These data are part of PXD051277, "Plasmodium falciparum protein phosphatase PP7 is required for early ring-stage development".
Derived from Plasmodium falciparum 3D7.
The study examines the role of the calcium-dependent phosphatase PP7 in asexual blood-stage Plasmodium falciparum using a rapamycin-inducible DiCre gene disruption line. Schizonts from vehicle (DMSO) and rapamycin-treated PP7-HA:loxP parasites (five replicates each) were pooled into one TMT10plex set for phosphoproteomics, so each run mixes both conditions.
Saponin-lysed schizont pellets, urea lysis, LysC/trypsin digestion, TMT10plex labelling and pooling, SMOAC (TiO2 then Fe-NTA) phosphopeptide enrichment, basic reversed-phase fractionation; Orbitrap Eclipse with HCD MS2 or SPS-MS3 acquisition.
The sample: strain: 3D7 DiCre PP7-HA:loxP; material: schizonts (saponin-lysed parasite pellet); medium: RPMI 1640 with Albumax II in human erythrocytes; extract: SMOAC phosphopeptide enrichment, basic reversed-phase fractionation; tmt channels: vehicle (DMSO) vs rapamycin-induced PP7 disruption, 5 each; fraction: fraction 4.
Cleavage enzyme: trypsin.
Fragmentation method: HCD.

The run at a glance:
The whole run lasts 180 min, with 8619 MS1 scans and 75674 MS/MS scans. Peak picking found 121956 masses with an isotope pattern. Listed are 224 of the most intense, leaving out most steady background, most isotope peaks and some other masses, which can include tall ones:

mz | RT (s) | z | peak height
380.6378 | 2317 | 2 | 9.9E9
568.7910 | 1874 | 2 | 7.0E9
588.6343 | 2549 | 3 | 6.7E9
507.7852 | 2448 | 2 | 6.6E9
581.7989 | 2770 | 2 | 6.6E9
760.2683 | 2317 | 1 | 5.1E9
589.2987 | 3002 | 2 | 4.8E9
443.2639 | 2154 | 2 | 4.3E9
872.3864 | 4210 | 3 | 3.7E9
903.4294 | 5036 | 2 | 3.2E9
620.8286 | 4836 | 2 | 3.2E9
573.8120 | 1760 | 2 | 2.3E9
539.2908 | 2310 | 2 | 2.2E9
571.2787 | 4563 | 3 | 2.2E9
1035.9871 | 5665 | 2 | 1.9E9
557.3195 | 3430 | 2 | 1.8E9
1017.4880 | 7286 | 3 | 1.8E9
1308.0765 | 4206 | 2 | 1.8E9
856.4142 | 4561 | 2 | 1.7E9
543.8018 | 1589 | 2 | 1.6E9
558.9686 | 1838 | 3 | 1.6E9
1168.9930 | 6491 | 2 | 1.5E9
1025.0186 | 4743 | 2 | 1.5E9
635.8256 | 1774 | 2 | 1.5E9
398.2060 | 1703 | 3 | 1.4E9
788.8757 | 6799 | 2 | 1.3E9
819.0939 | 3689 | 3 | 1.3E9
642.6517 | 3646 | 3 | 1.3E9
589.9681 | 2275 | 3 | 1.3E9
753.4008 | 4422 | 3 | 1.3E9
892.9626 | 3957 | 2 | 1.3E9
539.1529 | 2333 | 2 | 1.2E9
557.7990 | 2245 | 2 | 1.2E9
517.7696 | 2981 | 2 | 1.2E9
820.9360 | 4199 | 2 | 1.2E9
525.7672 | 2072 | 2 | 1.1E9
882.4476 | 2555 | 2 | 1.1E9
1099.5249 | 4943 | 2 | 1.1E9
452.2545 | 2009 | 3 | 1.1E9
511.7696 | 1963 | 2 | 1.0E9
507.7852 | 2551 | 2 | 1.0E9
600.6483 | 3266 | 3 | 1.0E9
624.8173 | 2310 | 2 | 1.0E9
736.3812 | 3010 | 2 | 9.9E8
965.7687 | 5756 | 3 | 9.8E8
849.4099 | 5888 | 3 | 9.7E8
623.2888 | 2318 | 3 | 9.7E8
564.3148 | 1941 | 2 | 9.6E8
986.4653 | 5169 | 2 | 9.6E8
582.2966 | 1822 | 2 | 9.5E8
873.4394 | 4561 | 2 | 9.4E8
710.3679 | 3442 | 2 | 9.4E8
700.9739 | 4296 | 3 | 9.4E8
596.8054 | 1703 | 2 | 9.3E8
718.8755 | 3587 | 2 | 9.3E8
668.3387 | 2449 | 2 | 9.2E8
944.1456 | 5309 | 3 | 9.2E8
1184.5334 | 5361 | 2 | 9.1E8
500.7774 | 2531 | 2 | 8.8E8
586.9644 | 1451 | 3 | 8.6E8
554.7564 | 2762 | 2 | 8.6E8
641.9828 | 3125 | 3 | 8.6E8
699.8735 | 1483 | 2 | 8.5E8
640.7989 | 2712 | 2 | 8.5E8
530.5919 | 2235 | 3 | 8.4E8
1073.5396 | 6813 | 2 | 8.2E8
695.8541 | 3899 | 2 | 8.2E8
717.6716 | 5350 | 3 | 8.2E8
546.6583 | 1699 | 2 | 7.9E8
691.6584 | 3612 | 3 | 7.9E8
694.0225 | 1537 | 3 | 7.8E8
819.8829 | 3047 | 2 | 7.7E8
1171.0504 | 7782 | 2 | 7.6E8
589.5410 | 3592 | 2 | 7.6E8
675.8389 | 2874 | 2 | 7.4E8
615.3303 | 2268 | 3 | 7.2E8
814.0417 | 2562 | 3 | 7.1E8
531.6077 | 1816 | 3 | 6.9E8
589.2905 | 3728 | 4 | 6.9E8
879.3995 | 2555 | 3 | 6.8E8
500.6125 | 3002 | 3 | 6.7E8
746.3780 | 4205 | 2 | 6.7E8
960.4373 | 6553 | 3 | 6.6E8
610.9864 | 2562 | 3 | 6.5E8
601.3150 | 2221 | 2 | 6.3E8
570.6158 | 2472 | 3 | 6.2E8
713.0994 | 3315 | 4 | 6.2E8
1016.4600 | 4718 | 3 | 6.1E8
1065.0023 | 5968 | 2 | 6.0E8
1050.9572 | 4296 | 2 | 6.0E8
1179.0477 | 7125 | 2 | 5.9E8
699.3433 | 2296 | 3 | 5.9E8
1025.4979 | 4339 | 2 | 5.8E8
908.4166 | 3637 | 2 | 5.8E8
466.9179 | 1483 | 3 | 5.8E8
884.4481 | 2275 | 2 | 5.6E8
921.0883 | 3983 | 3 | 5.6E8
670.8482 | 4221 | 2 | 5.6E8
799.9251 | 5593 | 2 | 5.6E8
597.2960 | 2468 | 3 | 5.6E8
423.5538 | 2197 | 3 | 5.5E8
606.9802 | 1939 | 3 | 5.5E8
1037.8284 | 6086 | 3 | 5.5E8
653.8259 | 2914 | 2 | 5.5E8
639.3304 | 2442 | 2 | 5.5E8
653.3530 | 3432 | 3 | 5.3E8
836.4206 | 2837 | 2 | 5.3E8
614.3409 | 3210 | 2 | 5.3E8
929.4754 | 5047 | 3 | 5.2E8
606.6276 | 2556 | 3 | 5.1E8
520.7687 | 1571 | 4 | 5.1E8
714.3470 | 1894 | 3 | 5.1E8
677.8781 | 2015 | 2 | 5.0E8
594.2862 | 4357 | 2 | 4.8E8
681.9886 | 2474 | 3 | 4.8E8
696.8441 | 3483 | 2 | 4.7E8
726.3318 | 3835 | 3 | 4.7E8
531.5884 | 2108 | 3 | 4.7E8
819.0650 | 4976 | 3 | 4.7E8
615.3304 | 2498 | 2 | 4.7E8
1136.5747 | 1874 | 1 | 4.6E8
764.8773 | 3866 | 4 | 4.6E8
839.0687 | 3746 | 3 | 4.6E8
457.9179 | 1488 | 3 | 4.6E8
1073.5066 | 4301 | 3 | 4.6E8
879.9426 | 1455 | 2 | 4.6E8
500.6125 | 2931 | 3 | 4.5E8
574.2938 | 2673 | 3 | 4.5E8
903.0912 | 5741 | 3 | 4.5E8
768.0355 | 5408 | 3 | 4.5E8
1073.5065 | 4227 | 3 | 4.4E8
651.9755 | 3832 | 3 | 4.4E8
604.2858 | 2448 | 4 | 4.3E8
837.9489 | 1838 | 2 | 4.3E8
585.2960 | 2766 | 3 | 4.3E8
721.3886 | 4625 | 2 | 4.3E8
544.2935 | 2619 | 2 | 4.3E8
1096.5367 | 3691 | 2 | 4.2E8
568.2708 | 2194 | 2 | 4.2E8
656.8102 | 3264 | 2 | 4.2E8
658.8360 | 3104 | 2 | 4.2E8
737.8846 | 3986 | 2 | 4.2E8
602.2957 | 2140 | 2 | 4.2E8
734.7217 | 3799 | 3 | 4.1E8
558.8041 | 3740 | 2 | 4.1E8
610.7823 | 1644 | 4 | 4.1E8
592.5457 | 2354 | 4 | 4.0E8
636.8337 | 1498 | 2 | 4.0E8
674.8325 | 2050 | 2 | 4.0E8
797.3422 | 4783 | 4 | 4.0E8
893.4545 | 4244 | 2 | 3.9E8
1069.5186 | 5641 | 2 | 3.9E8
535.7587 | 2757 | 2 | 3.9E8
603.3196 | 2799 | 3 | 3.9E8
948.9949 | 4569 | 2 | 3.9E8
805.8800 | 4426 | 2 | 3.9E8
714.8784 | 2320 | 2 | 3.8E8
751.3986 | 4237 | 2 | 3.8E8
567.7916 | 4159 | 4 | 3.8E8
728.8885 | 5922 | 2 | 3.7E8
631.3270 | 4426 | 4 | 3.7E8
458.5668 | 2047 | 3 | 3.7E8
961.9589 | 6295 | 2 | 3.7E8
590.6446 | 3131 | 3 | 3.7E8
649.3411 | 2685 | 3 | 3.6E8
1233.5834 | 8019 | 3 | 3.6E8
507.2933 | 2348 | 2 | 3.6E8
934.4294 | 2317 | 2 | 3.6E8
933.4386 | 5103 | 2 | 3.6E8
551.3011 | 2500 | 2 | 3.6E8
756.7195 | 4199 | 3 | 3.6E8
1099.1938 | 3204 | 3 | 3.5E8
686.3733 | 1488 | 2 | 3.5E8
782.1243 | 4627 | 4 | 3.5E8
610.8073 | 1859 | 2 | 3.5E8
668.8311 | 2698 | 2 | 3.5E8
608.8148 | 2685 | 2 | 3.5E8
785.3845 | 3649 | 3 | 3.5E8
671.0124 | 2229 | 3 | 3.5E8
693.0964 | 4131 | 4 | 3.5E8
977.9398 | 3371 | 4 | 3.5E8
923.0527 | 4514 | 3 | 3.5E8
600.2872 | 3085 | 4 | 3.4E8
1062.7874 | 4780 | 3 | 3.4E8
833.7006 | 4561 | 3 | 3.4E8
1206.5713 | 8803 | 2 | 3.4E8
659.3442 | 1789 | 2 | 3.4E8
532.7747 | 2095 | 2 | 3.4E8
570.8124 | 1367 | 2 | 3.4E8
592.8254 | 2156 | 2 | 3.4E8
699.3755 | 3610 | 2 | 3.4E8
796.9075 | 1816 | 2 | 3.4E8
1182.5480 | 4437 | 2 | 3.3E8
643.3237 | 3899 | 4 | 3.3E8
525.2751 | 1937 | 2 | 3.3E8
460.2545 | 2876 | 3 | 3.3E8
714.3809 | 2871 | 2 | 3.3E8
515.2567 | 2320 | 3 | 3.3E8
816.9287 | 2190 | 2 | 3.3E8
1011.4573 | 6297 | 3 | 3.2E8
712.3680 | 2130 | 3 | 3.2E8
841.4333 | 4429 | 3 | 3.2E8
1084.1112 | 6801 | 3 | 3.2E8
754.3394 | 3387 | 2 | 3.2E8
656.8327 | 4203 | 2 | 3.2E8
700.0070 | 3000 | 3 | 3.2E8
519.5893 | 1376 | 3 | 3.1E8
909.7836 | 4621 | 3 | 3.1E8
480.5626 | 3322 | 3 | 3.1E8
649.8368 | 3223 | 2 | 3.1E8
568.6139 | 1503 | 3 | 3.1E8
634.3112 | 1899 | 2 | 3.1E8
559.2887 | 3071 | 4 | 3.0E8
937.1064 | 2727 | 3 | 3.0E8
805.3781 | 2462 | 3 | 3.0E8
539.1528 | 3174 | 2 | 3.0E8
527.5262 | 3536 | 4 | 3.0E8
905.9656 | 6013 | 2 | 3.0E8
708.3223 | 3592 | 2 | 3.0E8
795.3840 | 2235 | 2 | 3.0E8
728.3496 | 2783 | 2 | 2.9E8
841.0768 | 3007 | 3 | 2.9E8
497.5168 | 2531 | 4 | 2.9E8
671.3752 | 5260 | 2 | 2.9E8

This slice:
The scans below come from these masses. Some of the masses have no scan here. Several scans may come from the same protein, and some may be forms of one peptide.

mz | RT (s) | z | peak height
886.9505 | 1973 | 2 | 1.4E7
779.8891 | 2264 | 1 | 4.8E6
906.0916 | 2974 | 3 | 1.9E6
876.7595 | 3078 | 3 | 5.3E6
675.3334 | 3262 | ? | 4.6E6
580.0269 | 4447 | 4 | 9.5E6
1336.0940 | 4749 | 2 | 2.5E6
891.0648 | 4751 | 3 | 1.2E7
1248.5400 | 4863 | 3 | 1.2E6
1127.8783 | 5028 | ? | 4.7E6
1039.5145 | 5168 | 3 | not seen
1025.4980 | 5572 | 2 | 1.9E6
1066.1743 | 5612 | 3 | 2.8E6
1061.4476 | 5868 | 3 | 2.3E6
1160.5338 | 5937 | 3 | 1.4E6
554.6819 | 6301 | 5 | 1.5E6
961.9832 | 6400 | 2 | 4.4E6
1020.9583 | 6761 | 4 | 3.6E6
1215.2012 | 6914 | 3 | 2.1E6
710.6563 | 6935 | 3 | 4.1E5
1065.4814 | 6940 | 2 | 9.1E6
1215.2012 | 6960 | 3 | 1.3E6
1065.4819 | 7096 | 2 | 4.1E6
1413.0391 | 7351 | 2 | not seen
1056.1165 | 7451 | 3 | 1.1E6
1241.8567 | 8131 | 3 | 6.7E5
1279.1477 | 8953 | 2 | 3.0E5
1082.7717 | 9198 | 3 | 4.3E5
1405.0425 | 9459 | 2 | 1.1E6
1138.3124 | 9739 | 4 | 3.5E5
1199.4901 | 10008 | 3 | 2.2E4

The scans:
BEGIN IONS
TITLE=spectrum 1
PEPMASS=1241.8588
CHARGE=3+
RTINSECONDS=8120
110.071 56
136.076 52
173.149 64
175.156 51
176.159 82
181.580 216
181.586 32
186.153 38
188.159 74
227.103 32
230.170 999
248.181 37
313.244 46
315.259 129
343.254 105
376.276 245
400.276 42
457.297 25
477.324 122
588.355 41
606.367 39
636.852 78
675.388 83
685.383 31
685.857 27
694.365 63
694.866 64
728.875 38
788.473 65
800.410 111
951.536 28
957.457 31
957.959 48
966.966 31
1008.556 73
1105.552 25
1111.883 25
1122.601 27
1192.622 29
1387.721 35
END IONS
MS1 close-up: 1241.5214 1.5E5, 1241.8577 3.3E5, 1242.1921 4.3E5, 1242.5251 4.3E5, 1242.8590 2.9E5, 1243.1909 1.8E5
Candidates: {"[+229.1629]-IGGNNDK[+229.1629]DDS[+79.9663]LS[+79.9663]C[+57.0215]DNIS[+79.9663]NGYLS[+79.9663]ETK[+229.1629]": "very high"}
From: Uncharacterized protein (PF3D7_1312800, Q8IEJ4)
Fragment matches:
136.076 → Y immonium
230.170 → whole tag
315.259 → a1+
343.254 → b1+
376.276 → y1+
400.276 → b2+
457.297 → b3+
477.324 → y2+
588.355 → y3-H2O+
606.367 → y3+
636.852 → b8++
675.388 → y4-H3PO4+
685.383 → b5+
685.857 → b9-NH3++
694.365 → b9++
694.866 → b9++ M+1
728.875 → b10-H3PO4++
788.473 → y5-H3PO4+
800.410 → b6+
951.536 → y6-H3PO4+
1008.556 → y7-H3PO4+
1122.601 → y8-H3PO4+
1387.721 → b9+

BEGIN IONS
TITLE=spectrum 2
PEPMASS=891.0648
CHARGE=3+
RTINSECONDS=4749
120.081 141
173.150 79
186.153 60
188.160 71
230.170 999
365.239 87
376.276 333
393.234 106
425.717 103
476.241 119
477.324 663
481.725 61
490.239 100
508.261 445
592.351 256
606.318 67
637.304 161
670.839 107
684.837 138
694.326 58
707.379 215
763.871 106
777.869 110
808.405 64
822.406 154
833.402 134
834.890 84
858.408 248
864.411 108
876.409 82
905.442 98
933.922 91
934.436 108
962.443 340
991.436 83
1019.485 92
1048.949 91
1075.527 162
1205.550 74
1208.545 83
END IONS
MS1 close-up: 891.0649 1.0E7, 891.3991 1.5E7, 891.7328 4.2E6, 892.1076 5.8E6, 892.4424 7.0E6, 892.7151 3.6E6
Candidates: {"[+229.1629]-YDEGREIFEGENT[+79.9663]DDDTK[+229.1629]": "very high"}
From: Uncharacterized protein (PF3D7_1466800, Q8IKG9)
Fragment matches:
120.081 → F immonium
230.170 → whole tag
365.239 → a1+
376.276 → y1+
393.234 → b1+
425.717 → b5++
477.324 → y2+
481.725 → b6-NH3++
490.239 → b6++
508.261 → b2+
592.351 → y3+
637.304 → b3+
684.837 → b9++
694.326 → b4+
707.379 → y4+
777.869 → b11++
822.406 → y5+
833.402 → b5-NH3+
834.890 → b12++
858.408 → parent-H3PO4+++
876.409 → b13-H3PO4++
905.442 → y6-H3PO4+
933.922 → b14-H3PO4++
962.443 → b6-NH3+
991.436 → b15-H3PO4++
1019.485 → y7-H3PO4+
1048.949 → b16-H3PO4++
1075.527 → b7-NH3+
1205.550 → y9-H3PO4+

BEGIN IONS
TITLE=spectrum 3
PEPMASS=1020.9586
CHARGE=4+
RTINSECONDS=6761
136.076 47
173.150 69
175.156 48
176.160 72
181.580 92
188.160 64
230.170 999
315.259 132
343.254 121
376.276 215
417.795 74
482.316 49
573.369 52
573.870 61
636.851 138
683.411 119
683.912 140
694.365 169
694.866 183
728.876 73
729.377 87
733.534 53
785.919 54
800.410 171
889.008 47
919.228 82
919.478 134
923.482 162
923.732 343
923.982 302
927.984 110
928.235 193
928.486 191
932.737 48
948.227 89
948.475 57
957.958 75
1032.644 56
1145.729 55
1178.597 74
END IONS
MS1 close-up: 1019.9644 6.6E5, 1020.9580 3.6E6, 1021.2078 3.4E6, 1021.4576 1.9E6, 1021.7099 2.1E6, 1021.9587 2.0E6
Against scan 1, the neutral mass is about 357.25 Da heavier. The peaks in common include that scan's b1+, b6+, b8++, b9++ and y1+.
Candidates: {"[+229.1629]-IGGNNDK[+229.1629]DDS[+79.9663]LS[+79.9663]C[+57.0215]DNIS[+79.9663]NGYLS[+79.9663]ETK[+229.1629]K[+229.1629]": "moderate"}
From: Uncharacterized protein (PF3D7_1312800, Q8IEJ4), if the peptide is right
Fragment matches:
136.076 → Y immonium
230.170 → whole tag
315.259 → a1+
343.254 → b1+
376.276 → y1+
417.795 → y3++
482.316 → y4++
573.369 → y6-H3PO4++
573.870 → y6-H3PO4++ M+1
636.851 → b8++
683.411 → y8-H3PO4++
683.912 → y8-H3PO4++ M+1
694.365 → b9++
694.866 → b9++ M+1
728.876 → b10-H3PO4++
729.377 → b10-H3PO4++ M+1
733.534 → y2+
800.410 → b6+
1032.644 → y5-H3PO4+
1145.729 → y6-H3PO4+

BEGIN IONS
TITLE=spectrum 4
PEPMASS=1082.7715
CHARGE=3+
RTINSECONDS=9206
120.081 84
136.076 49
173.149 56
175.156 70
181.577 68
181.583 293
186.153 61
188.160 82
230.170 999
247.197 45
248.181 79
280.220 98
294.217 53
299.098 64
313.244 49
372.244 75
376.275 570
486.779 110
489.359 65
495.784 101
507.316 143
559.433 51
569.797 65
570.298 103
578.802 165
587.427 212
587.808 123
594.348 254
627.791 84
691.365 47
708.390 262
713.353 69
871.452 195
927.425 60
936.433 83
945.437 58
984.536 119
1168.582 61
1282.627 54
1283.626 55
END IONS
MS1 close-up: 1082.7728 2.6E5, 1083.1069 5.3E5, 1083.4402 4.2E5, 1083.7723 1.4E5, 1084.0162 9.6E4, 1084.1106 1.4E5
Candidates: {"[+229.1629]-K[+229.1629]SS[+79.9663]NDS[+79.9663]DAES[+79.9663]FNS[+79.9663]DLYNSMK[+229.1629]": "moderate", "[+229.1629]-K[+229.1629]S[+79.9663]SNDS[+79.9663]DAES[+79.9663]FNS[+79.9663]DLYNSMK[+229.1629]": "very low"}
Too few site-determining ions to place the modification firmly.
From: Uncharacterized protein (PF3D7_1466800, Q8IKG9)
Fragment matches (first sequence):
120.081 → F immonium
136.076 → Y immonium
230.170 → whole tag
294.217 → b1++
372.244 → b3-H3PO4++
376.275 → y1+
486.779 → b5-H3PO4++
507.316 → y2+
559.433 → a1+
587.427 → b1+
594.348 → y3+
627.791 → b7-H3PO4++
691.365 → y4-NH3+
708.390 → y4+
871.452 → y5+
984.536 → y6+
1168.582 → y8-H3PO4+
1282.627 → y9-H3PO4+
1283.626 → y9-H3PO4+ M+1

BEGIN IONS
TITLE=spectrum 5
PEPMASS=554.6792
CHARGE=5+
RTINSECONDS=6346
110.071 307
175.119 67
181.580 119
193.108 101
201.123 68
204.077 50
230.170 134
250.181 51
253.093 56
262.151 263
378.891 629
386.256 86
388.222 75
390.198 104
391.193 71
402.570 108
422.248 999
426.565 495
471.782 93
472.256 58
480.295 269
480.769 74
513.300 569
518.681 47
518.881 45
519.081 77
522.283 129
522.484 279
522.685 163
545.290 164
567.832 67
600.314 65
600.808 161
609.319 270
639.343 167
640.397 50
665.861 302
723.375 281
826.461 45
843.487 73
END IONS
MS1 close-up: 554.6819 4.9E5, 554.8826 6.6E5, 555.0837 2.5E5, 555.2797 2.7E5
Candidates: not identified

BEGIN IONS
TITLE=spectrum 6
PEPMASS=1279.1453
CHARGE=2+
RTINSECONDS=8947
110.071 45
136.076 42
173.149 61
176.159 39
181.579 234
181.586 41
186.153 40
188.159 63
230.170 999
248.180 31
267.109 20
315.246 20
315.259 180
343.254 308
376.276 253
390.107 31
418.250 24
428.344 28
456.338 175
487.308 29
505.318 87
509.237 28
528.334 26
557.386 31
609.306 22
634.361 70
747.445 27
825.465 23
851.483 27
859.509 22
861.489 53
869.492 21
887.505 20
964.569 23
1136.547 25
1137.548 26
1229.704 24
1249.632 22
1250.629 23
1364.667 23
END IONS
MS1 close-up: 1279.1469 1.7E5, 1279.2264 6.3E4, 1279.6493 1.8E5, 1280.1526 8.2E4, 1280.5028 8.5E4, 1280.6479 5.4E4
Candidates: {"[+229.1629]-IITS[+79.9663]NELIDIC[+57.0215]DNIEEK[+229.1629]": "very high"}
From: Tetratricopeptide repeat protein, putative (PF3D7_0213500, O96215)
Fragment matches:
230.170 → whole tag
315.259 → a1+
343.254 → b1+
376.276 → y1+
390.107 → int. C[+57.0215]DN
428.344 → a2+
456.338 → b2+
487.308 → y2-H2O+
505.318 → y2+
557.386 → b3+
634.361 → y3+
747.445 → y4+
861.489 → y5+
869.492 → b6-H3PO4+
1136.547 → y7+
1137.548 → y7+ M+1
1249.632 → y8+
1250.629 → y8+ M+1
1364.667 → y9+

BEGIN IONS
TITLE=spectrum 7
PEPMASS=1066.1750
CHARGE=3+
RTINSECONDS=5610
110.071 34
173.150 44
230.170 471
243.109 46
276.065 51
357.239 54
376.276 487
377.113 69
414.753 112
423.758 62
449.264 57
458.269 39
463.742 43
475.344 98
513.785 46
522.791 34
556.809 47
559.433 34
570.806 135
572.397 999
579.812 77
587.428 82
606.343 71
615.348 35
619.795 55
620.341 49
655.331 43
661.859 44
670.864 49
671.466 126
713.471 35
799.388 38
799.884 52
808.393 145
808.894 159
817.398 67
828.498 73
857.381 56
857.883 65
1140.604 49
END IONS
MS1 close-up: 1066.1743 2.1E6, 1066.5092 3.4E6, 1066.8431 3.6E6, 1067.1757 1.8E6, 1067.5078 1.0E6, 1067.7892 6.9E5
Candidates: {"[+229.1629]-K[+229.1629]GS[+79.9663]DSENVTC[+57.0215]DIEET[+79.9663]NQVPVK[+229.1629]": "moderate", "[+229.1629]-K[+229.1629]GS[+79.9663]DSENVT[+79.9663]C[+57.0215]DIEETNQVPVK[+229.1629]": "very low"}
Too few site-determining ions to place the modification firmly.
From: protein S-acyltransferase (PF3D7_0714300, Q8IBV4)
Fragment matches (first sequence):
230.170 → whole tag
243.109 → int. NQ
276.065 → int. C[+57.0215]D
357.239 → b3-H3PO4++
376.276 → y1+
377.113 → int. TC[+57.0215]D
414.753 → b4-H3PO4++
458.269 → b5-H3PO4++
463.742 → b4++
475.344 → y2+
522.791 → b6-H3PO4++
559.433 → a1+
572.397 → y3+
579.812 → b7-H3PO4++
587.428 → b1+
619.795 → b7-H2O++
671.466 → y4+
713.471 → b3-H3PO4+
817.398 → b11-H3PO4++
828.498 → b4-H3PO4+
857.381 → b11-H2O++
857.883 → b11-H2O++ M+1

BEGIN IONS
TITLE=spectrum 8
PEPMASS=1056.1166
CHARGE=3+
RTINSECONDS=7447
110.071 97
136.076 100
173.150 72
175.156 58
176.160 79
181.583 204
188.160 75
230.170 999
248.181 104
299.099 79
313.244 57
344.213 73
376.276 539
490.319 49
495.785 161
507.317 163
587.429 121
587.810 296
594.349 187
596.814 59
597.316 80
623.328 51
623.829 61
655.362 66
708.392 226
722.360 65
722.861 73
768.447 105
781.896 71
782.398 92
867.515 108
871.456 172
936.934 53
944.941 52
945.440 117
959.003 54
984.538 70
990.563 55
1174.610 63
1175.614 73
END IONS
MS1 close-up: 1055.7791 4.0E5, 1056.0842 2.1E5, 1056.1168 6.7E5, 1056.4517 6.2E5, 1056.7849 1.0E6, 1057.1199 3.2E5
Candidates: no peptide assigned

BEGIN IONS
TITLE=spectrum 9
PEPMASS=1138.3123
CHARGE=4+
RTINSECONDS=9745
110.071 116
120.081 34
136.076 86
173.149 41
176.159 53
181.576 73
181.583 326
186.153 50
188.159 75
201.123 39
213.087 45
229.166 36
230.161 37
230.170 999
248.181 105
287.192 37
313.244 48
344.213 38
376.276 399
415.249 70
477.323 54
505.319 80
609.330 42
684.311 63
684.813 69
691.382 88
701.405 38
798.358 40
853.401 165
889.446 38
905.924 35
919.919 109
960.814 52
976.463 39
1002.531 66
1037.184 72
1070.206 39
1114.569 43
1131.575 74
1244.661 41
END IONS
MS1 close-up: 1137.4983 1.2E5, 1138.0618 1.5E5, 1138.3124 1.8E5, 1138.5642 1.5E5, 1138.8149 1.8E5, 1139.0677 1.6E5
Candidates: unknown

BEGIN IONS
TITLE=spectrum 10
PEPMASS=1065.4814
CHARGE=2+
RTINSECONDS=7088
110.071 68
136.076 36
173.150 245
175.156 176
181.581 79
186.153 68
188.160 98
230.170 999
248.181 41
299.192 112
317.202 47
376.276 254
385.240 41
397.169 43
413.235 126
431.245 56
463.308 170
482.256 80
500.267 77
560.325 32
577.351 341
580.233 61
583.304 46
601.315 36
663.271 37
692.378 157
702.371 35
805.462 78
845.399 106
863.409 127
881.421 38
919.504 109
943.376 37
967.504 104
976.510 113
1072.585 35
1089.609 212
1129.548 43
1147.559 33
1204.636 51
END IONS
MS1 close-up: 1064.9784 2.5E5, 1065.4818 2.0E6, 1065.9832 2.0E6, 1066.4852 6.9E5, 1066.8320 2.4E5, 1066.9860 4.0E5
Candidates: {"[+229.1629]-SNS[+79.9663]T[+79.9663]FDGLNIDNSK[+229.1629]": "low", "[+229.1629]-S[+79.9663]NST[+79.9663]FDGLNIDNSK[+229.1629]": "very low", "[+229.1629]-S[+79.9663]NS[+79.9663]TFDGLNIDNSK[+229.1629]": "very low"}
Too few site-determining ions to place the modification firmly.
From: Plasmepsin II (PMII, Q8I6V3)
Fragment matches (first sequence):
230.170 → whole tag
317.202 → b1+
376.276 → y1+
413.235 → b2-H2O+
431.245 → b2+
463.308 → y2+
500.267 → b3-H3PO4+
560.325 → y3-NH3+
577.351 → y3+
580.233 → b3-H2O+
692.378 → y4+
805.462 → y5+
919.504 → y6+
943.376 → b6-H3PO4+
1072.585 → y8-NH3+
1089.609 → y8+
1204.636 → y9+

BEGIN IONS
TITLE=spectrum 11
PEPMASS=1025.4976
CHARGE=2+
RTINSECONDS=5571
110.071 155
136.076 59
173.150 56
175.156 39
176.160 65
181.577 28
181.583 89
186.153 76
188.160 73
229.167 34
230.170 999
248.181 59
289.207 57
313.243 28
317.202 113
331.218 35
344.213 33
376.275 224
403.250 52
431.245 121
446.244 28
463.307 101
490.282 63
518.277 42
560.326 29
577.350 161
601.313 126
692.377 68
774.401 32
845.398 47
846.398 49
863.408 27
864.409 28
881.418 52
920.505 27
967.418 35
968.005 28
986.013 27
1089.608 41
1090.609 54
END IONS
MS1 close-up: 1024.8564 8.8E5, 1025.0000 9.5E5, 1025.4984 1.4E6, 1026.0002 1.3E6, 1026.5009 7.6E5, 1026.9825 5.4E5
Candidates: {"[+229.1629]-SNST[+79.9663]FDGLNIDNSK[+229.1629]": "very high"}
From: Plasmepsin II (PMII, Q8I6V3)
Fragment matches:
230.170 → whole tag
289.207 → a1+
317.202 → b1+
376.275 → y1+
403.250 → a2+
431.245 → b2+
463.307 → y2+
490.282 → a3+
518.277 → b3+
560.326 → y3-NH3+
577.350 → y3+
601.313 → b4-H3PO4+
692.377 → y4+
863.408 → b6-H3PO4+
864.409 → b6-H3PO4+ M+1
1089.608 → y8+
1090.609 → y8+ M+1

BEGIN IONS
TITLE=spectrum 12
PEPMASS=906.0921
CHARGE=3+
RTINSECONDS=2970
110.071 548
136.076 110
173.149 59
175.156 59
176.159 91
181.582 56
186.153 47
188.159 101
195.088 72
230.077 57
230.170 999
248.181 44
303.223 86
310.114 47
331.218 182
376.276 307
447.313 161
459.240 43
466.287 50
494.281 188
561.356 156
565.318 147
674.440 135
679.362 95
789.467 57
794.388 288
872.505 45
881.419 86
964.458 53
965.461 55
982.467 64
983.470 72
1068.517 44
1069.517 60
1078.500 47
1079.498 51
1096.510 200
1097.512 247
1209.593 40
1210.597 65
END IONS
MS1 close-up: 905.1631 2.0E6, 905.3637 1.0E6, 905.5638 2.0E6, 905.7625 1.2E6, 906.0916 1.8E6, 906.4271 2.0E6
Candidates: {"[+229.1629]-TYANDSTNIHGDNNT[+79.9663]DLNAK[+229.1629]": "very high"}
From: Uncharacterized protein (PF3D7_1466800, Q8IKG9)
Fragment matches:
110.071 → H immonium
136.076 → Y immonium
195.088 → int. HG
230.077 → int. ND
230.170 → whole tag
303.223 → a1+
310.114 → int. HGD
331.218 → b1+
376.276 → y1+
447.313 → y2+
466.287 → a2+
494.281 → b2+
561.356 → y3+
565.318 → b3+
674.440 → y4+
679.362 → b4+
789.467 → y5+
794.388 → b5+
872.505 → y6-H3PO4+
881.419 → b6+
964.458 → b7-H2O+
965.461 → b7-H2O+ M+1
982.467 → b7+
983.470 → b7+ M+1
1068.517 → a8+
1078.500 → b8-H2O+
1079.498 → b8-H2O+ M+1
1096.510 → b8+
1097.512 → b8+ M+1
1209.593 → b9+

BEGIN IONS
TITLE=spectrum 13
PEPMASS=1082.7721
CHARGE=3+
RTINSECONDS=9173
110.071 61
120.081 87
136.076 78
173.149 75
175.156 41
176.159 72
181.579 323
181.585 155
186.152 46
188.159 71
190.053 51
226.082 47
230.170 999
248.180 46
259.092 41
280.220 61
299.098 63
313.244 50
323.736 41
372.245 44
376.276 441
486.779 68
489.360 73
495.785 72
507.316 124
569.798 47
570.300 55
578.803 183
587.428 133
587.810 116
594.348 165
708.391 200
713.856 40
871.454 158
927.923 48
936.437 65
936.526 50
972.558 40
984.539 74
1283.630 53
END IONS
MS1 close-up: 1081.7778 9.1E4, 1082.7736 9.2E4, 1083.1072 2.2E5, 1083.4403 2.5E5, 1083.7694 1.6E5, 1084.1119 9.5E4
Candidates: {"[+229.1629]-K[+229.1629]SS[+79.9663]NDS[+79.9663]DAES[+79.9663]FNS[+79.9663]DLYNSMK[+229.1629]": "low", "[+229.1629]-K[+229.1629]S[+79.9663]SNDS[+79.9663]DAES[+79.9663]FNS[+79.9663]DLYNSMK[+229.1629]": "very low"}
Too few site-determining ions to place the modification firmly.
From: Uncharacterized protein (PF3D7_1466800, Q8IKG9)
Fragment matches (first sequence):
120.081 → F immonium
136.076 → Y immonium
230.170 → whole tag
372.245 → b3-H3PO4++
376.276 → y1+
486.779 → b5-H3PO4++
507.316 → y2+
587.428 → b1+
594.348 → y3+
708.391 → y4+
871.454 → y5+
972.558 → b5-H3PO4+
984.539 → y6+

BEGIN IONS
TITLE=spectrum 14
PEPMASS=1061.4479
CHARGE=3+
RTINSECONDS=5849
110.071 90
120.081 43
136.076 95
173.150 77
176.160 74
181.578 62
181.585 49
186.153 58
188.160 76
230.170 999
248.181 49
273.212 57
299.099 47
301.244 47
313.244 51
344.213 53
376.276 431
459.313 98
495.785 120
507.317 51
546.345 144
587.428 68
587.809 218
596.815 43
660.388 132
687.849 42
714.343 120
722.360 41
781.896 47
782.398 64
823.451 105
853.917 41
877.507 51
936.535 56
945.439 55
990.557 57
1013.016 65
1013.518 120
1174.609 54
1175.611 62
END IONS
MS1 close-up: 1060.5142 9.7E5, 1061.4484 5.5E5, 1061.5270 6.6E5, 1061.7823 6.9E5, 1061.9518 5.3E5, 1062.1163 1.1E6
Candidates: {"[+229.1629]-K[+229.1629]SSNDS[+79.9663]DAESFNSDLY[+79.9663]NS[+79.9663]M[+15.9949]K[+229.1629]": "very low", "[+229.1629]-K[+229.1629]SSNDS[+79.9663]DAESFNS[+79.9663]DLYNS[+79.9663]M[+15.9949]K[+229.1629]": "very low", "[+229.1629]-K[+229.1629]SSNDS[+79.9663]DAESFNS[+79.9663]DLY[+79.9663]NSM[+15.9949]K[+229.1629]": "very low", "[+229.1629]-K[+229.1629]SSNDS[+79.9663]DAES[+79.9663]FNSDLYNS[+79.9663]M[+15.9949]K[+229.1629]": "very low"}
Too few site-determining ions to place the modification firmly.
From: Uncharacterized protein (PF3D7_1466800, Q8IKG9), if the peptide is right
Fragment matches (first sequence):
120.081 → F immonium
136.076 → Y immonium
230.170 → whole tag
376.276 → y1+
459.313 → y2-CH4SO+
495.785 → b5++
587.428 → b1+
587.809 → b7-H3PO4++
687.849 → b9-H3PO4++
990.557 → b5+
1174.609 → b7-H3PO4+
1175.611 → b7-H3PO4+ M+1

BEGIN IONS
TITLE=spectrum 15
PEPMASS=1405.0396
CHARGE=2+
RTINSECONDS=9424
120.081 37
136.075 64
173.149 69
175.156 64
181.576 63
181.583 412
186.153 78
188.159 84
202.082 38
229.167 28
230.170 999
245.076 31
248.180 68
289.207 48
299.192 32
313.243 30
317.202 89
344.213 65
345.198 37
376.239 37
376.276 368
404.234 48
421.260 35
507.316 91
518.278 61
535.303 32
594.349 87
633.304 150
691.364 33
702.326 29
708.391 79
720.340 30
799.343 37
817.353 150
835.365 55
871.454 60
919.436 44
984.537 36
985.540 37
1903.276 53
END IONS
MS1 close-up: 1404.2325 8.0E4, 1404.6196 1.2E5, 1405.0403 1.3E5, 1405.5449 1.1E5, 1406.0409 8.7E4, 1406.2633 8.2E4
Candidates: no reliable match

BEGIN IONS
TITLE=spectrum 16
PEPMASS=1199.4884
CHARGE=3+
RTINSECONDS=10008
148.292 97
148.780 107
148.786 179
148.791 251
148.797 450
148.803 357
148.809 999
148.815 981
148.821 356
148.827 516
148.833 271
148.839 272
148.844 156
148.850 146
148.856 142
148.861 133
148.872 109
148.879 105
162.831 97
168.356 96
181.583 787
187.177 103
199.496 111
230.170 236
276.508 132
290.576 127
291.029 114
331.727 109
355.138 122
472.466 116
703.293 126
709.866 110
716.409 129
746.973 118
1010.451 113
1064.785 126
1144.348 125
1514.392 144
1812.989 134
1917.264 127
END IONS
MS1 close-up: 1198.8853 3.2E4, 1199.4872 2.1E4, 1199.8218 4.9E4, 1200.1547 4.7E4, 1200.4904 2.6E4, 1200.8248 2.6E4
Candidates: no peptide assigned

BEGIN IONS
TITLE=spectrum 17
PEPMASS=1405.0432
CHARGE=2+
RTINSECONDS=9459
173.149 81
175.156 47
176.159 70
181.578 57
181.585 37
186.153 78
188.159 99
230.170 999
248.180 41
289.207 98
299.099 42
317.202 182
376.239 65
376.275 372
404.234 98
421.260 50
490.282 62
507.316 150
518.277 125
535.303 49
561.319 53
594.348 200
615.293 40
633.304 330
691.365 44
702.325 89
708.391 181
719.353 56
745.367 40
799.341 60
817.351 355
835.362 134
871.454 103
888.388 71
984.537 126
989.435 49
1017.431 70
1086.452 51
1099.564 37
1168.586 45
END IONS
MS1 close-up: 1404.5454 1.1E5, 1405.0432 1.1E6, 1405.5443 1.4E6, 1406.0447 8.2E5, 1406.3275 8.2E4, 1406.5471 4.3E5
Candidates: {"[+229.1629]-SSNDS[+79.9663]DAES[+79.9663]FNS[+79.9663]DLYNSMK[+229.1629]": "moderate"}
From: Uncharacterized protein (PF3D7_1466800, Q8IKG9), if the peptide is right
Fragment matches:
230.170 → whole tag
289.207 → a1+
317.202 → b1+
376.239 → a2+
376.275 → y1+
404.234 → b2+
490.282 → a3+
507.316 → y2+
518.277 → b3+
594.348 → y3+
615.293 → b4-H2O+
633.304 → b4+
691.365 → y4-NH3+
702.325 → b5-H3PO4+
708.391 → y4+
817.351 → b6-H3PO4+
871.454 → y5+
888.388 → b7-H3PO4+
984.537 → y6+
1017.431 → b8-H3PO4+
1099.564 → y7+
1168.586 → y8-H3PO4+

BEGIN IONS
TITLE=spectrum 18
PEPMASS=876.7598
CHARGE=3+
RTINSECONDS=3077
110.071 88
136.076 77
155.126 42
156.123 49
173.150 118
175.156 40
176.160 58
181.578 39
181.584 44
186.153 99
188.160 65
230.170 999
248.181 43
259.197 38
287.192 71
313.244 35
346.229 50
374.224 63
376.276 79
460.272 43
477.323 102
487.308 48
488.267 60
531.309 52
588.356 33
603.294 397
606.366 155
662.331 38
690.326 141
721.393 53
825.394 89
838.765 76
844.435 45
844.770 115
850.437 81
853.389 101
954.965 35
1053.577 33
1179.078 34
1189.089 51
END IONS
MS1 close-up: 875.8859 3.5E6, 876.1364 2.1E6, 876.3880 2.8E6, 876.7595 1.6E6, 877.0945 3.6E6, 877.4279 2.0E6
Candidates: {"[+229.1629]-GSNDSYSS[+79.9663]NSIK[+229.1629]EDEK[+229.1629]T": "very low", "[+229.1629]-GSNDSYSSNS[+79.9663]IK[+229.1629]EDEK[+229.1629]T": "very low", "[+229.1629]-GSNDSYS[+79.9663]SNSIK[+229.1629]EDEK[+229.1629]T": "very low"}
Too few site-determining ions to place the modification firmly.
From: Uncharacterized protein (PF3D7_1312800, Q8IEJ4)
Fragment matches (first sequence):
136.076 → Y immonium
230.170 → whole tag
259.197 → a1+
287.192 → b1+
346.229 → a2+
374.224 → b2+
460.272 → a3+
477.323 → y2+
488.267 → b3+
588.356 → y3-H2O+
603.294 → b4+
606.366 → y3+
662.331 → a5+
690.326 → b5+
721.393 → y4+
825.394 → a6+
850.437 → y5+
853.389 → b6+

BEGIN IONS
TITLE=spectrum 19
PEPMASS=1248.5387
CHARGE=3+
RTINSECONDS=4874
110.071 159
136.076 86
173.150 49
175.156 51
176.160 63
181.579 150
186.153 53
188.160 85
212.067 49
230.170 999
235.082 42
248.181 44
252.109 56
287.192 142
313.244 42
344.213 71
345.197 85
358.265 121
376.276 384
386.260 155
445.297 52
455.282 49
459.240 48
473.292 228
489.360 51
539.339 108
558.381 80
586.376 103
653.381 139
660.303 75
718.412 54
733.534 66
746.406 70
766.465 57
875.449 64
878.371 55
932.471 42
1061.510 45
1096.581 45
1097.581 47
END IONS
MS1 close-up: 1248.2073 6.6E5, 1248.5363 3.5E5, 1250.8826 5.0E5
Candidates: {"[+229.1629]-GVSIC[+57.0215]EGEGNDM[+15.9949]DDNNS[+79.9663]LYNHSNEINYK[+229.1629] isolated at M+1": "low", "[+229.1629]-GVSIC[+57.0215]EGEGNDM[+15.9949]DDNNSLY[+79.9663]NHSNEINYK[+229.1629] isolated at M+1": "very low"}
Too few site-determining ions to place the modification firmly.
From: protein S-acyltransferase (PF3D7_0714300, Q8IBV4), if the peptide is right
Fragment matches (first sequence):
110.071 → H immonium
136.076 → Y immonium
230.170 → whole tag
252.109 → int. NH
287.192 → b1+
358.265 → a2+
376.276 → y1+
386.260 → b2+
445.297 → a3+
455.282 → b3-H2O+
473.292 → b3+
539.339 → y2+
558.381 → a4+
586.376 → b4+
653.381 → y3+
718.412 → a5+
746.406 → b5+
766.465 → y4+
875.449 → b6+
932.471 → b7+
1061.510 → b8+
1096.581 → y7+
1097.581 → y7+ M+1

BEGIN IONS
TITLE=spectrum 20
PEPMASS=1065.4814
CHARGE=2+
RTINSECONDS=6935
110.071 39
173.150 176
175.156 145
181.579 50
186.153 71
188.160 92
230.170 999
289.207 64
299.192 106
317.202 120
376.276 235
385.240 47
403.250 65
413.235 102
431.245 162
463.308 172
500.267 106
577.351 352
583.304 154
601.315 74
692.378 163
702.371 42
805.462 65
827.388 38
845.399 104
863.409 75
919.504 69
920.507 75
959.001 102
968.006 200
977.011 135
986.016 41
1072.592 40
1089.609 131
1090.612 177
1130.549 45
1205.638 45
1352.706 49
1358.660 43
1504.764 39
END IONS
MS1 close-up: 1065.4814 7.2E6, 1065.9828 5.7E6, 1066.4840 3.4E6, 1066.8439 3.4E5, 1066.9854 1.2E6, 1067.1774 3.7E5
Compared with scan 11, this peptide measures about 79.97 Da heavier. The peaks in common include scan 11's b1+, b2+, y1+, y2+, y3+, y4+ and y8+.
Candidates: {"[+229.1629]-SNS[+79.9663]T[+79.9663]FDGLNIDNSK[+229.1629]": "very high"}
From: Plasmepsin II (PMII, Q8I6V3)
Fragment matches:
230.170 → whole tag
289.207 → a1+
317.202 → b1+
376.276 → y1+
403.250 → a2+
413.235 → b2-H2O+
431.245 → b2+
463.308 → y2+
500.267 → b3-H3PO4+
577.351 → y3+
692.378 → y4+
805.462 → y5+
919.504 → y6+
920.507 → y6+ M+1
1072.592 → y8-NH3+
1089.609 → y8+
1090.612 → y8+ M+1

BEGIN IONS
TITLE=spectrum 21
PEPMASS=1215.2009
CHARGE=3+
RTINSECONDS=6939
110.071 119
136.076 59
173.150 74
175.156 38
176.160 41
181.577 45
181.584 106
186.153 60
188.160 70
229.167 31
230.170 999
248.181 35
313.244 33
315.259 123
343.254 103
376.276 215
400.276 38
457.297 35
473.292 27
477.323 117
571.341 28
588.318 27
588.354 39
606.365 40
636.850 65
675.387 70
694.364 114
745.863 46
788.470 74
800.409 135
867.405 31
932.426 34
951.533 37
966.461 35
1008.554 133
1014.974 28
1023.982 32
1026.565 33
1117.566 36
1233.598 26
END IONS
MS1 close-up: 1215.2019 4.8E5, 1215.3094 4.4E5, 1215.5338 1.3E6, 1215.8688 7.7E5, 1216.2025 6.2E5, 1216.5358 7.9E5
Candidates: {"[+229.1629]-IGGNNDK[+229.1629]DDS[+79.9663]LSC[+57.0215]DNIS[+79.9663]NGYLS[+79.9663]ETK[+229.1629]": "low", "[+229.1629]-IGGNNDK[+229.1629]DDSLS[+79.9663]C[+57.0215]DNIS[+79.9663]NGYLS[+79.9663]ETK[+229.1629]": "low"}
Too few site-determining ions to place the modification firmly.
From: Uncharacterized protein (PF3D7_1312800, Q8IEJ4)
Fragment matches (first sequence):
136.076 → Y immonium
230.170 → whole tag
315.259 → a1+
343.254 → b1+
376.276 → y1+
400.276 → b2+
457.297 → b3+
473.292 → int. DK[+229.1629]
477.323 → y2+
571.341 → b4+
588.318 → int. DK[+229.1629]D
588.354 → y3-H2O+
606.365 → y3+
636.850 → b8++
675.387 → y4-H3PO4+
694.364 → b9++
788.470 → y5-H3PO4+
800.409 → b6+
951.533 → y6-H3PO4+
966.461 → b14-H3PO4++
1008.554 → y7-H3PO4+

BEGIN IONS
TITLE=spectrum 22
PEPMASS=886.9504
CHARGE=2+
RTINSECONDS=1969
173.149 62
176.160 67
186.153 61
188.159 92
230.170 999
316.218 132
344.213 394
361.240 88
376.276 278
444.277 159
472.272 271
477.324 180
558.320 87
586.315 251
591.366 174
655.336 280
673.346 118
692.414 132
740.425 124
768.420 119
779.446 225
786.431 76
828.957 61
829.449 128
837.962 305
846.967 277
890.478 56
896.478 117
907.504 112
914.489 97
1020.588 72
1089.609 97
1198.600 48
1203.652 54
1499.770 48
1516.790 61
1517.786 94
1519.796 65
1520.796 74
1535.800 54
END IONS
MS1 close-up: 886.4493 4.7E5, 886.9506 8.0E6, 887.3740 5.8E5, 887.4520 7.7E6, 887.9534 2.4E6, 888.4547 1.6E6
Candidates: {"[+229.1629]-NQNS[+79.9663]LQSTNTK[+229.1629]": "very high"}
From: Tetratricopeptide repeat protein, putative (PF3D7_0213500, O96215)
Fragment matches:
230.170 → whole tag
316.218 → a1+
344.213 → b1+
376.276 → y1+
444.277 → a2+
472.272 → b2+
477.324 → y2+
558.320 → a3+
586.315 → b3+
591.366 → y3+
655.336 → b4-H3PO4+
692.414 → y4+
768.420 → b5-H3PO4+
779.446 → y5+
837.962 → parent-H3PO4++
890.478 → y6-NH3+
896.478 → b6-H3PO4+
907.504 → y6+
1020.588 → y7+
1089.609 → y8-H3PO4+
1198.600 → b9-H3PO4+
1203.652 → y9-H3PO4+

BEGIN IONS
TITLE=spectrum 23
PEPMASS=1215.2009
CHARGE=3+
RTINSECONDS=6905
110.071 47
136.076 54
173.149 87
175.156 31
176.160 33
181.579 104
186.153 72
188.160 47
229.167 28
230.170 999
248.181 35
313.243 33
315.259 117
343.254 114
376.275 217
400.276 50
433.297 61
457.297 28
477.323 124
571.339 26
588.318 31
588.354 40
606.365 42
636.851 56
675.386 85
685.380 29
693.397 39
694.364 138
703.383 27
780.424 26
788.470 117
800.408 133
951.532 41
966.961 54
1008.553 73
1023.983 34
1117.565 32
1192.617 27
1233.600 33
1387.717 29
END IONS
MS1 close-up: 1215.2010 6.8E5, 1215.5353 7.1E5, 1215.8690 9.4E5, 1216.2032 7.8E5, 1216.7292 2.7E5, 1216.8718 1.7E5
Candidates: {"[+229.1629]-IGGNNDK[+229.1629]DDS[+79.9663]LSC[+57.0215]DNIS[+79.9663]NGYLS[+79.9663]ETK[+229.1629]": "very low", "[+229.1629]-IGGNNDK[+229.1629]DDSLS[+79.9663]C[+57.0215]DNIS[+79.9663]NGYLS[+79.9663]ETK[+229.1629]": "very low", "[+229.1629]-IGGNNDK[+229.1629]DDS[+79.9663]LS[+79.9663]C[+57.0215]DNISNGYLS[+79.9663]ETK[+229.1629]": "very low"}
Too few site-determining ions to place the modification firmly.
From: Uncharacterized protein (PF3D7_1312800, Q8IEJ4)
Fragment matches (first sequence):
136.076 → Y immonium
230.170 → whole tag
315.259 → a1+
343.254 → b1+
376.275 → y1+
400.276 → b2+
457.297 → b3+
477.323 → y2+
571.339 → b4+
588.318 → int. DK[+229.1629]D
588.354 → y3-H2O+
606.365 → y3+
636.851 → b8++
675.386 → y4-H3PO4+
685.380 → b5+
694.364 → b9++
788.470 → y5-H3PO4+
800.408 → b6+
951.532 → y6-H3PO4+
1008.553 → y7-H3PO4+
1387.717 → b9+

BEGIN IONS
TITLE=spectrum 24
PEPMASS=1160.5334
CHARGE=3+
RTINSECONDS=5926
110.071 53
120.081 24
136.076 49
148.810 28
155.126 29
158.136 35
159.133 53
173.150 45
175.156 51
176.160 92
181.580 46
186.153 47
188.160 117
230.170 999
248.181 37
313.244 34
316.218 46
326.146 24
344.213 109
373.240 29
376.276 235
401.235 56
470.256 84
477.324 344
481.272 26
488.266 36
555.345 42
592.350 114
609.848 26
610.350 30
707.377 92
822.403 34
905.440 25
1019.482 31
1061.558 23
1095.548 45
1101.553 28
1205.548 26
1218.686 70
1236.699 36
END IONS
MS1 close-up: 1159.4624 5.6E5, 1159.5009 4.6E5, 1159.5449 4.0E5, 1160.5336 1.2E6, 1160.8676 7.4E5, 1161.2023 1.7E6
Relative to scan 2, the neutral mass is about 808.41 Da heavier. Recurring here: scan 2's y1+, y2+, y3+, y4+ and y5+.
Candidates: {"[+229.1629]-NGS[+79.9663]LK[+229.1629]YDEGREIFEGENT[+79.9663]DDDTK[+229.1629]": "high"}
From: Uncharacterized protein (PF3D7_1466800, Q8IKG9)
Fragment matches:
120.081 → F immonium
136.076 → Y immonium
230.170 → whole tag
316.218 → a1+
344.213 → b1+
373.240 → a2+
376.276 → y1+
401.235 → b2+
470.256 → b3-H3PO4+
477.324 → y2+
592.350 → y3+
609.848 → b7-H3PO4++
610.350 → b7-H3PO4++ M+1
707.377 → y4+
822.403 → y5+
905.440 → y6-H3PO4+
1019.482 → y7-H3PO4+
1205.548 → y9-H3PO4+
1218.686 → b7-H3PO4+

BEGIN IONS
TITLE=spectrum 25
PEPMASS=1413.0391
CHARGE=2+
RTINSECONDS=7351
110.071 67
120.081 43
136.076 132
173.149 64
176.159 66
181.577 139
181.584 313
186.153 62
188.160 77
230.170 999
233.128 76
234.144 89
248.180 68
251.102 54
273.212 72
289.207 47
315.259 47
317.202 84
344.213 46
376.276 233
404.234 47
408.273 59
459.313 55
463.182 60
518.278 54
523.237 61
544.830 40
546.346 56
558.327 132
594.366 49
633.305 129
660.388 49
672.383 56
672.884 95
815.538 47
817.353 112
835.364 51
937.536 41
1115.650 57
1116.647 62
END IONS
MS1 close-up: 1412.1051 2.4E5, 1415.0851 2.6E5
Candidates: {"[+229.1629]-SSNDSDAES[+79.9663]FNSDLY[+79.9663]NS[+79.9663]M[+15.9949]K[+229.1629]": "very low", "[+229.1629]-SSNDSDAESFNS[+79.9663]DLY[+79.9663]NS[+79.9663]M[+15.9949]K[+229.1629]": "very low", "[+229.1629]-SSNDSDAES[+79.9663]FNS[+79.9663]DLYNS[+79.9663]M[+15.9949]K[+229.1629]": "very low", "[+229.1629]-SSNDSDAES[+79.9663]FNS[+79.9663]DLY[+79.9663]NSM[+15.9949]K[+229.1629]": "very low"}
Too few site-determining ions to place the modification firmly.
From: Uncharacterized protein (PF3D7_1466800, Q8IKG9), if the peptide is right
Fragment matches (first sequence):
120.081 → F immonium
136.076 → Y immonium
230.170 → whole tag
289.207 → a1+
317.202 → b1+
376.276 → y1+
404.234 → b2+
459.313 → y2-CH4SO+
518.278 → b3+
633.305 → b4+
817.353 → b6-H2O+
835.364 → b6+

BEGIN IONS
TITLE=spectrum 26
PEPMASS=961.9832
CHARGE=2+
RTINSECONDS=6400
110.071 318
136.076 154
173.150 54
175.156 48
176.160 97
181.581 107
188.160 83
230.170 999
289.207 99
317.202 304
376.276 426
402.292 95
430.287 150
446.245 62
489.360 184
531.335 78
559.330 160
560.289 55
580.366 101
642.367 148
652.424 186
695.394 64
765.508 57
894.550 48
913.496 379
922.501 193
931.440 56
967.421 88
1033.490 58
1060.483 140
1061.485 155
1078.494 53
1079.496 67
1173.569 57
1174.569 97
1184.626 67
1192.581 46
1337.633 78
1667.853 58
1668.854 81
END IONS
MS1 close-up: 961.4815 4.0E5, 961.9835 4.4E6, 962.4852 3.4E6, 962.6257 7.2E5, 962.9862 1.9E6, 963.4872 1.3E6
Candidates: {"[+229.1629]-SLET[+79.9663]C[+57.0215]EEIYLK[+229.1629]": "very high"}
From: Long-chain-fatty-acid--CoA ligase (PF3D7_0525100, Q8I3L4)
Fragment matches:
136.076 → Y immonium
230.170 → whole tag
289.207 → a1+
317.202 → b1+
376.276 → y1+
402.292 → a2+
430.287 → b2+
489.360 → y2+
531.335 → a3+
559.330 → b3+
642.367 → b4-H3PO4+
652.424 → y3+
765.508 → y4+
894.550 → y5+
931.440 → b6-H3PO4+
1060.483 → b7-H3PO4+
1061.485 → b7-H3PO4+ M+1
1173.569 → b8-H3PO4+

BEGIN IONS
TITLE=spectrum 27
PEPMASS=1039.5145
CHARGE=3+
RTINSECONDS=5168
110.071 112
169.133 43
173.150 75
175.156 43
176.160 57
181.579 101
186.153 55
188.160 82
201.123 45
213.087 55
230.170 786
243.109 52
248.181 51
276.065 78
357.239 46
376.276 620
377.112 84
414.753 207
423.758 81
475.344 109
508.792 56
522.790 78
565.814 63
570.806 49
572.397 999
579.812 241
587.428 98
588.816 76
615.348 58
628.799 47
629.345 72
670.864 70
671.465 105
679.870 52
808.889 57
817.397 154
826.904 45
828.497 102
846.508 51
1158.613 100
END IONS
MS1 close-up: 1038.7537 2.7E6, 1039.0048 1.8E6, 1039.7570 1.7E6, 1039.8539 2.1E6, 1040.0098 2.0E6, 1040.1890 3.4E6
Candidates: {"[+229.1629]-K[+229.1629]GS[+79.9663]DSENVTC[+57.0215]DIEETNQVPVK[+229.1629]": "moderate", "[+229.1629]-K[+229.1629]GSDS[+79.9663]ENVTC[+57.0215]DIEETNQVPVK[+229.1629]": "very low"}
Too few site-determining ions to place the modification firmly.
From: protein S-acyltransferase (PF3D7_0714300, Q8IBV4)
Fragment matches (first sequence):
201.123 → int. VT
230.170 → whole tag
243.109 → int. NQ
276.065 → int. C[+57.0215]D
357.239 → b3-H3PO4++
376.276 → y1+
377.112 → int. TC[+57.0215]D
414.753 → b4-H3PO4++
475.344 → y2+
522.790 → b6-H3PO4++
572.397 → y3+
579.812 → b7-H3PO4++
587.428 → b1+
628.799 → b7++
629.345 → b8-H3PO4++
671.465 → y4+
679.870 → b9-H3PO4++
817.397 → b11-H3PO4++
828.497 → b4-H3PO4+
1158.613 → b7-H3PO4+

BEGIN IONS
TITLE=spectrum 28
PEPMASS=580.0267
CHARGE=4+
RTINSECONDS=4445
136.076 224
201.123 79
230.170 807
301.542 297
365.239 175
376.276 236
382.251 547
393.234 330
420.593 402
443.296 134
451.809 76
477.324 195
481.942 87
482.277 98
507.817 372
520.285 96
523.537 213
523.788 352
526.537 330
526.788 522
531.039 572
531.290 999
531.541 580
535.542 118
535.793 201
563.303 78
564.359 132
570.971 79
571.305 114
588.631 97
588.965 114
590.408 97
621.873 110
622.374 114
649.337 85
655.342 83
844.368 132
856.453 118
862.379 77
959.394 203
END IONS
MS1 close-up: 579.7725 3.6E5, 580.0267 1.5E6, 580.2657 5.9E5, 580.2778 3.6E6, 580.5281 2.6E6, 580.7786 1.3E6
Candidates: {"[+229.1629]-YS[+79.9663]TDS[+79.9663]DDIERRLTK[+229.1629]": "low", "[+229.1629]-YST[+79.9663]DS[+79.9663]DDIERRLTK[+229.1629]": "low"}
Too few site-determining ions to place the modification firmly.
From: Uncharacterized protein (PF3D7_1466800, Q8IKG9)
Fragment matches (first sequence):
136.076 → Y immonium
230.170 → whole tag
301.542 → y5+++
365.239 → a1+
376.276 → y1+
382.251 → y7+++
393.234 → b1+
420.593 → y8+++
443.296 → y5-NH3++
451.809 → y5++
477.324 → y2+
507.817 → y6-NH3++
563.303 → b3-H3PO4+
564.359 → y7-NH3++
590.408 → y3+
621.873 → y8-NH3++
622.374 → y8-NH3++ M+1

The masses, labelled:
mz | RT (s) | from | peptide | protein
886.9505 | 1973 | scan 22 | [+229.1629]-NQNS[+79.9663]LQSTNTK[+229.1629] | Tetratricopeptide repeat protein, putative (O96215)
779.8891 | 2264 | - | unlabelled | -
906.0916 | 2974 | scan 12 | [+229.1629]-TYANDSTNIHGDNNT[+79.9663]DLNAK[+229.1629] | Uncharacterized protein (Q8IKG9)
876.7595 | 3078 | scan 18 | [+229.1629]-GSNDSYSS[+79.9663]NSIK[+229.1629]EDEK[+229.1629]T (site uncertain) | Uncharacterized protein (Q8IEJ4)
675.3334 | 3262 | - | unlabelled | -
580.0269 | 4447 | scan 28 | [+229.1629]-YS[+79.9663]TDS[+79.9663]DDIERRLTK[+229.1629] (site uncertain) | Uncharacterized protein (Q8IKG9)
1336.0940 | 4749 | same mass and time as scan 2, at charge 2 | [+229.1629]-YDEGREIFEGENT[+79.9663]DDDTK[+229.1629] | Uncharacterized protein (Q8IKG9)
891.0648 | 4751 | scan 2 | [+229.1629]-YDEGREIFEGENT[+79.9663]DDDTK[+229.1629] | Uncharacterized protein (Q8IKG9)
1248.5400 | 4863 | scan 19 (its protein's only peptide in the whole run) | [+229.1629]-GVSIC[+57.0215]EGEGNDM[+15.9949]DDNNS[+79.9663]LYNHSNEINYK[+229.1629] isolated at M+1 (only a guess) | protein S-acyltransferase (Q8IBV4), if the peptide is right (rests on one peptide)
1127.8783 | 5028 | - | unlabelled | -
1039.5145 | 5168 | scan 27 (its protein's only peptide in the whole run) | [+229.1629]-K[+229.1629]GS[+79.9663]DSENVTC[+57.0215]DIEETNQVPVK[+229.1629] (site uncertain) | protein S-acyltransferase (Q8IBV4) (rests on one peptide)
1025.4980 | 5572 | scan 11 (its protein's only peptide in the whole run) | [+229.1629]-SNST[+79.9663]FDGLNIDNSK[+229.1629] | PMII (rests on one peptide)
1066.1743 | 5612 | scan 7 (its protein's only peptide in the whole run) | [+229.1629]-K[+229.1629]GS[+79.9663]DSENVTC[+57.0215]DIEET[+79.9663]NQVPVK[+229.1629] (site uncertain) | protein S-acyltransferase (Q8IBV4) (rests on one peptide)
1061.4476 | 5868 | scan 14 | [+229.1629]-K[+229.1629]SSNDS[+79.9663]DAESFNSDLY[+79.9663]NS[+79.9663]M[+15.9949]K[+229.1629] (only a guess) | Uncharacterized protein (Q8IKG9), if the peptide is right
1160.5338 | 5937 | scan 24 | [+229.1629]-NGS[+79.9663]LK[+229.1629]YDEGREIFEGENT[+79.9663]DDDTK[+229.1629] | Uncharacterized protein (Q8IKG9)
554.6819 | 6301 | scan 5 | unlabelled | -
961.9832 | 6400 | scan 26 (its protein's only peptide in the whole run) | [+229.1629]-SLET[+79.9663]C[+57.0215]EEIYLK[+229.1629] | Long-chain-fatty-acid--CoA ligase (Q8I3L4) (rests on one peptide)
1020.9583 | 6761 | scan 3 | [+229.1629]-IGGNNDK[+229.1629]DDS[+79.9663]LS[+79.9663]C[+57.0215]DNIS[+79.9663]NGYLS[+79.9663]ETK[+229.1629]K[+229.1629] (uncertain) | Uncharacterized protein (Q8IEJ4), if the peptide is right
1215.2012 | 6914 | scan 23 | [+229.1629]-IGGNNDK[+229.1629]DDS[+79.9663]LSC[+57.0215]DNIS[+79.9663]NGYLS[+79.9663]ETK[+229.1629] (site uncertain) | Uncharacterized protein (Q8IEJ4)
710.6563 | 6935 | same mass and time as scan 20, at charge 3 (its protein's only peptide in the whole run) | [+229.1629]-SNS[+79.9663]T[+79.9663]FDGLNIDNSK[+229.1629] | PMII (rests on one peptide)
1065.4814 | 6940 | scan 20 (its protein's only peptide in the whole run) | [+229.1629]-SNS[+79.9663]T[+79.9663]FDGLNIDNSK[+229.1629] | PMII (rests on one peptide)
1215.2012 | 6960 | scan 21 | [+229.1629]-IGGNNDK[+229.1629]DDS[+79.9663]LSC[+57.0215]DNIS[+79.9663]NGYLS[+79.9663]ETK[+229.1629] (site uncertain) | Uncharacterized protein (Q8IEJ4)
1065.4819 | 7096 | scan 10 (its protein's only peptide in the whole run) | [+229.1629]-SNS[+79.9663]T[+79.9663]FDGLNIDNSK[+229.1629] (site uncertain) | PMII (rests on one peptide)
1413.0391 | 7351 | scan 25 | [+229.1629]-SSNDSDAES[+79.9663]FNSDLY[+79.9663]NS[+79.9663]M[+15.9949]K[+229.1629] (only a guess) | Uncharacterized protein (Q8IKG9), if the peptide is right
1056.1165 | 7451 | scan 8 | unlabelled | -
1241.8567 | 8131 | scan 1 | [+229.1629]-IGGNNDK[+229.1629]DDS[+79.9663]LS[+79.9663]C[+57.0215]DNIS[+79.9663]NGYLS[+79.9663]ETK[+229.1629] | Uncharacterized protein (Q8IEJ4)
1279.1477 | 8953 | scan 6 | [+229.1629]-IITS[+79.9663]NELIDIC[+57.0215]DNIEEK[+229.1629] | Tetratricopeptide repeat protein, putative (O96215)
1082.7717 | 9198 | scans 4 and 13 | [+229.1629]-K[+229.1629]SS[+79.9663]NDS[+79.9663]DAES[+79.9663]FNS[+79.9663]DLYNSMK[+229.1629] (site uncertain) | Uncharacterized protein (Q8IKG9)
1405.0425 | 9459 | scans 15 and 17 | [+229.1629]-SSNDS[+79.9663]DAES[+79.9663]FNS[+79.9663]DLYNSMK[+229.1629] (uncertain) | Uncharacterized protein (Q8IKG9), if the peptide is right
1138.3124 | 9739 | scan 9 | unlabelled | -
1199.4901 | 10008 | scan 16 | unlabelled | -

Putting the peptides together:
- Scans 1, 18, 21 and 23: 2 peptides of Uncharacterized protein (PF3D7_1312800, Q8IEJ4). These scans cover residues 2298-2322 and 2345-2361 of its 2361 residues. Scan 3 may belong here too.
- Scans 2, 4, 12, 13, 24 and 28: 5 peptides of Uncharacterized protein (PF3D7_1466800, Q8IKG9). These scans cover residues 52-74, 436-455, 596-615 and 621-634 of its 902 residues. Scans 14, 17 and 25 may belong here too.
- Scans 6 and 22: 2 peptides of Tetratricopeptide repeat protein, putative (PF3D7_0213500, O96215). These scans cover residues 164-180 and 222-232 of its 460 residues.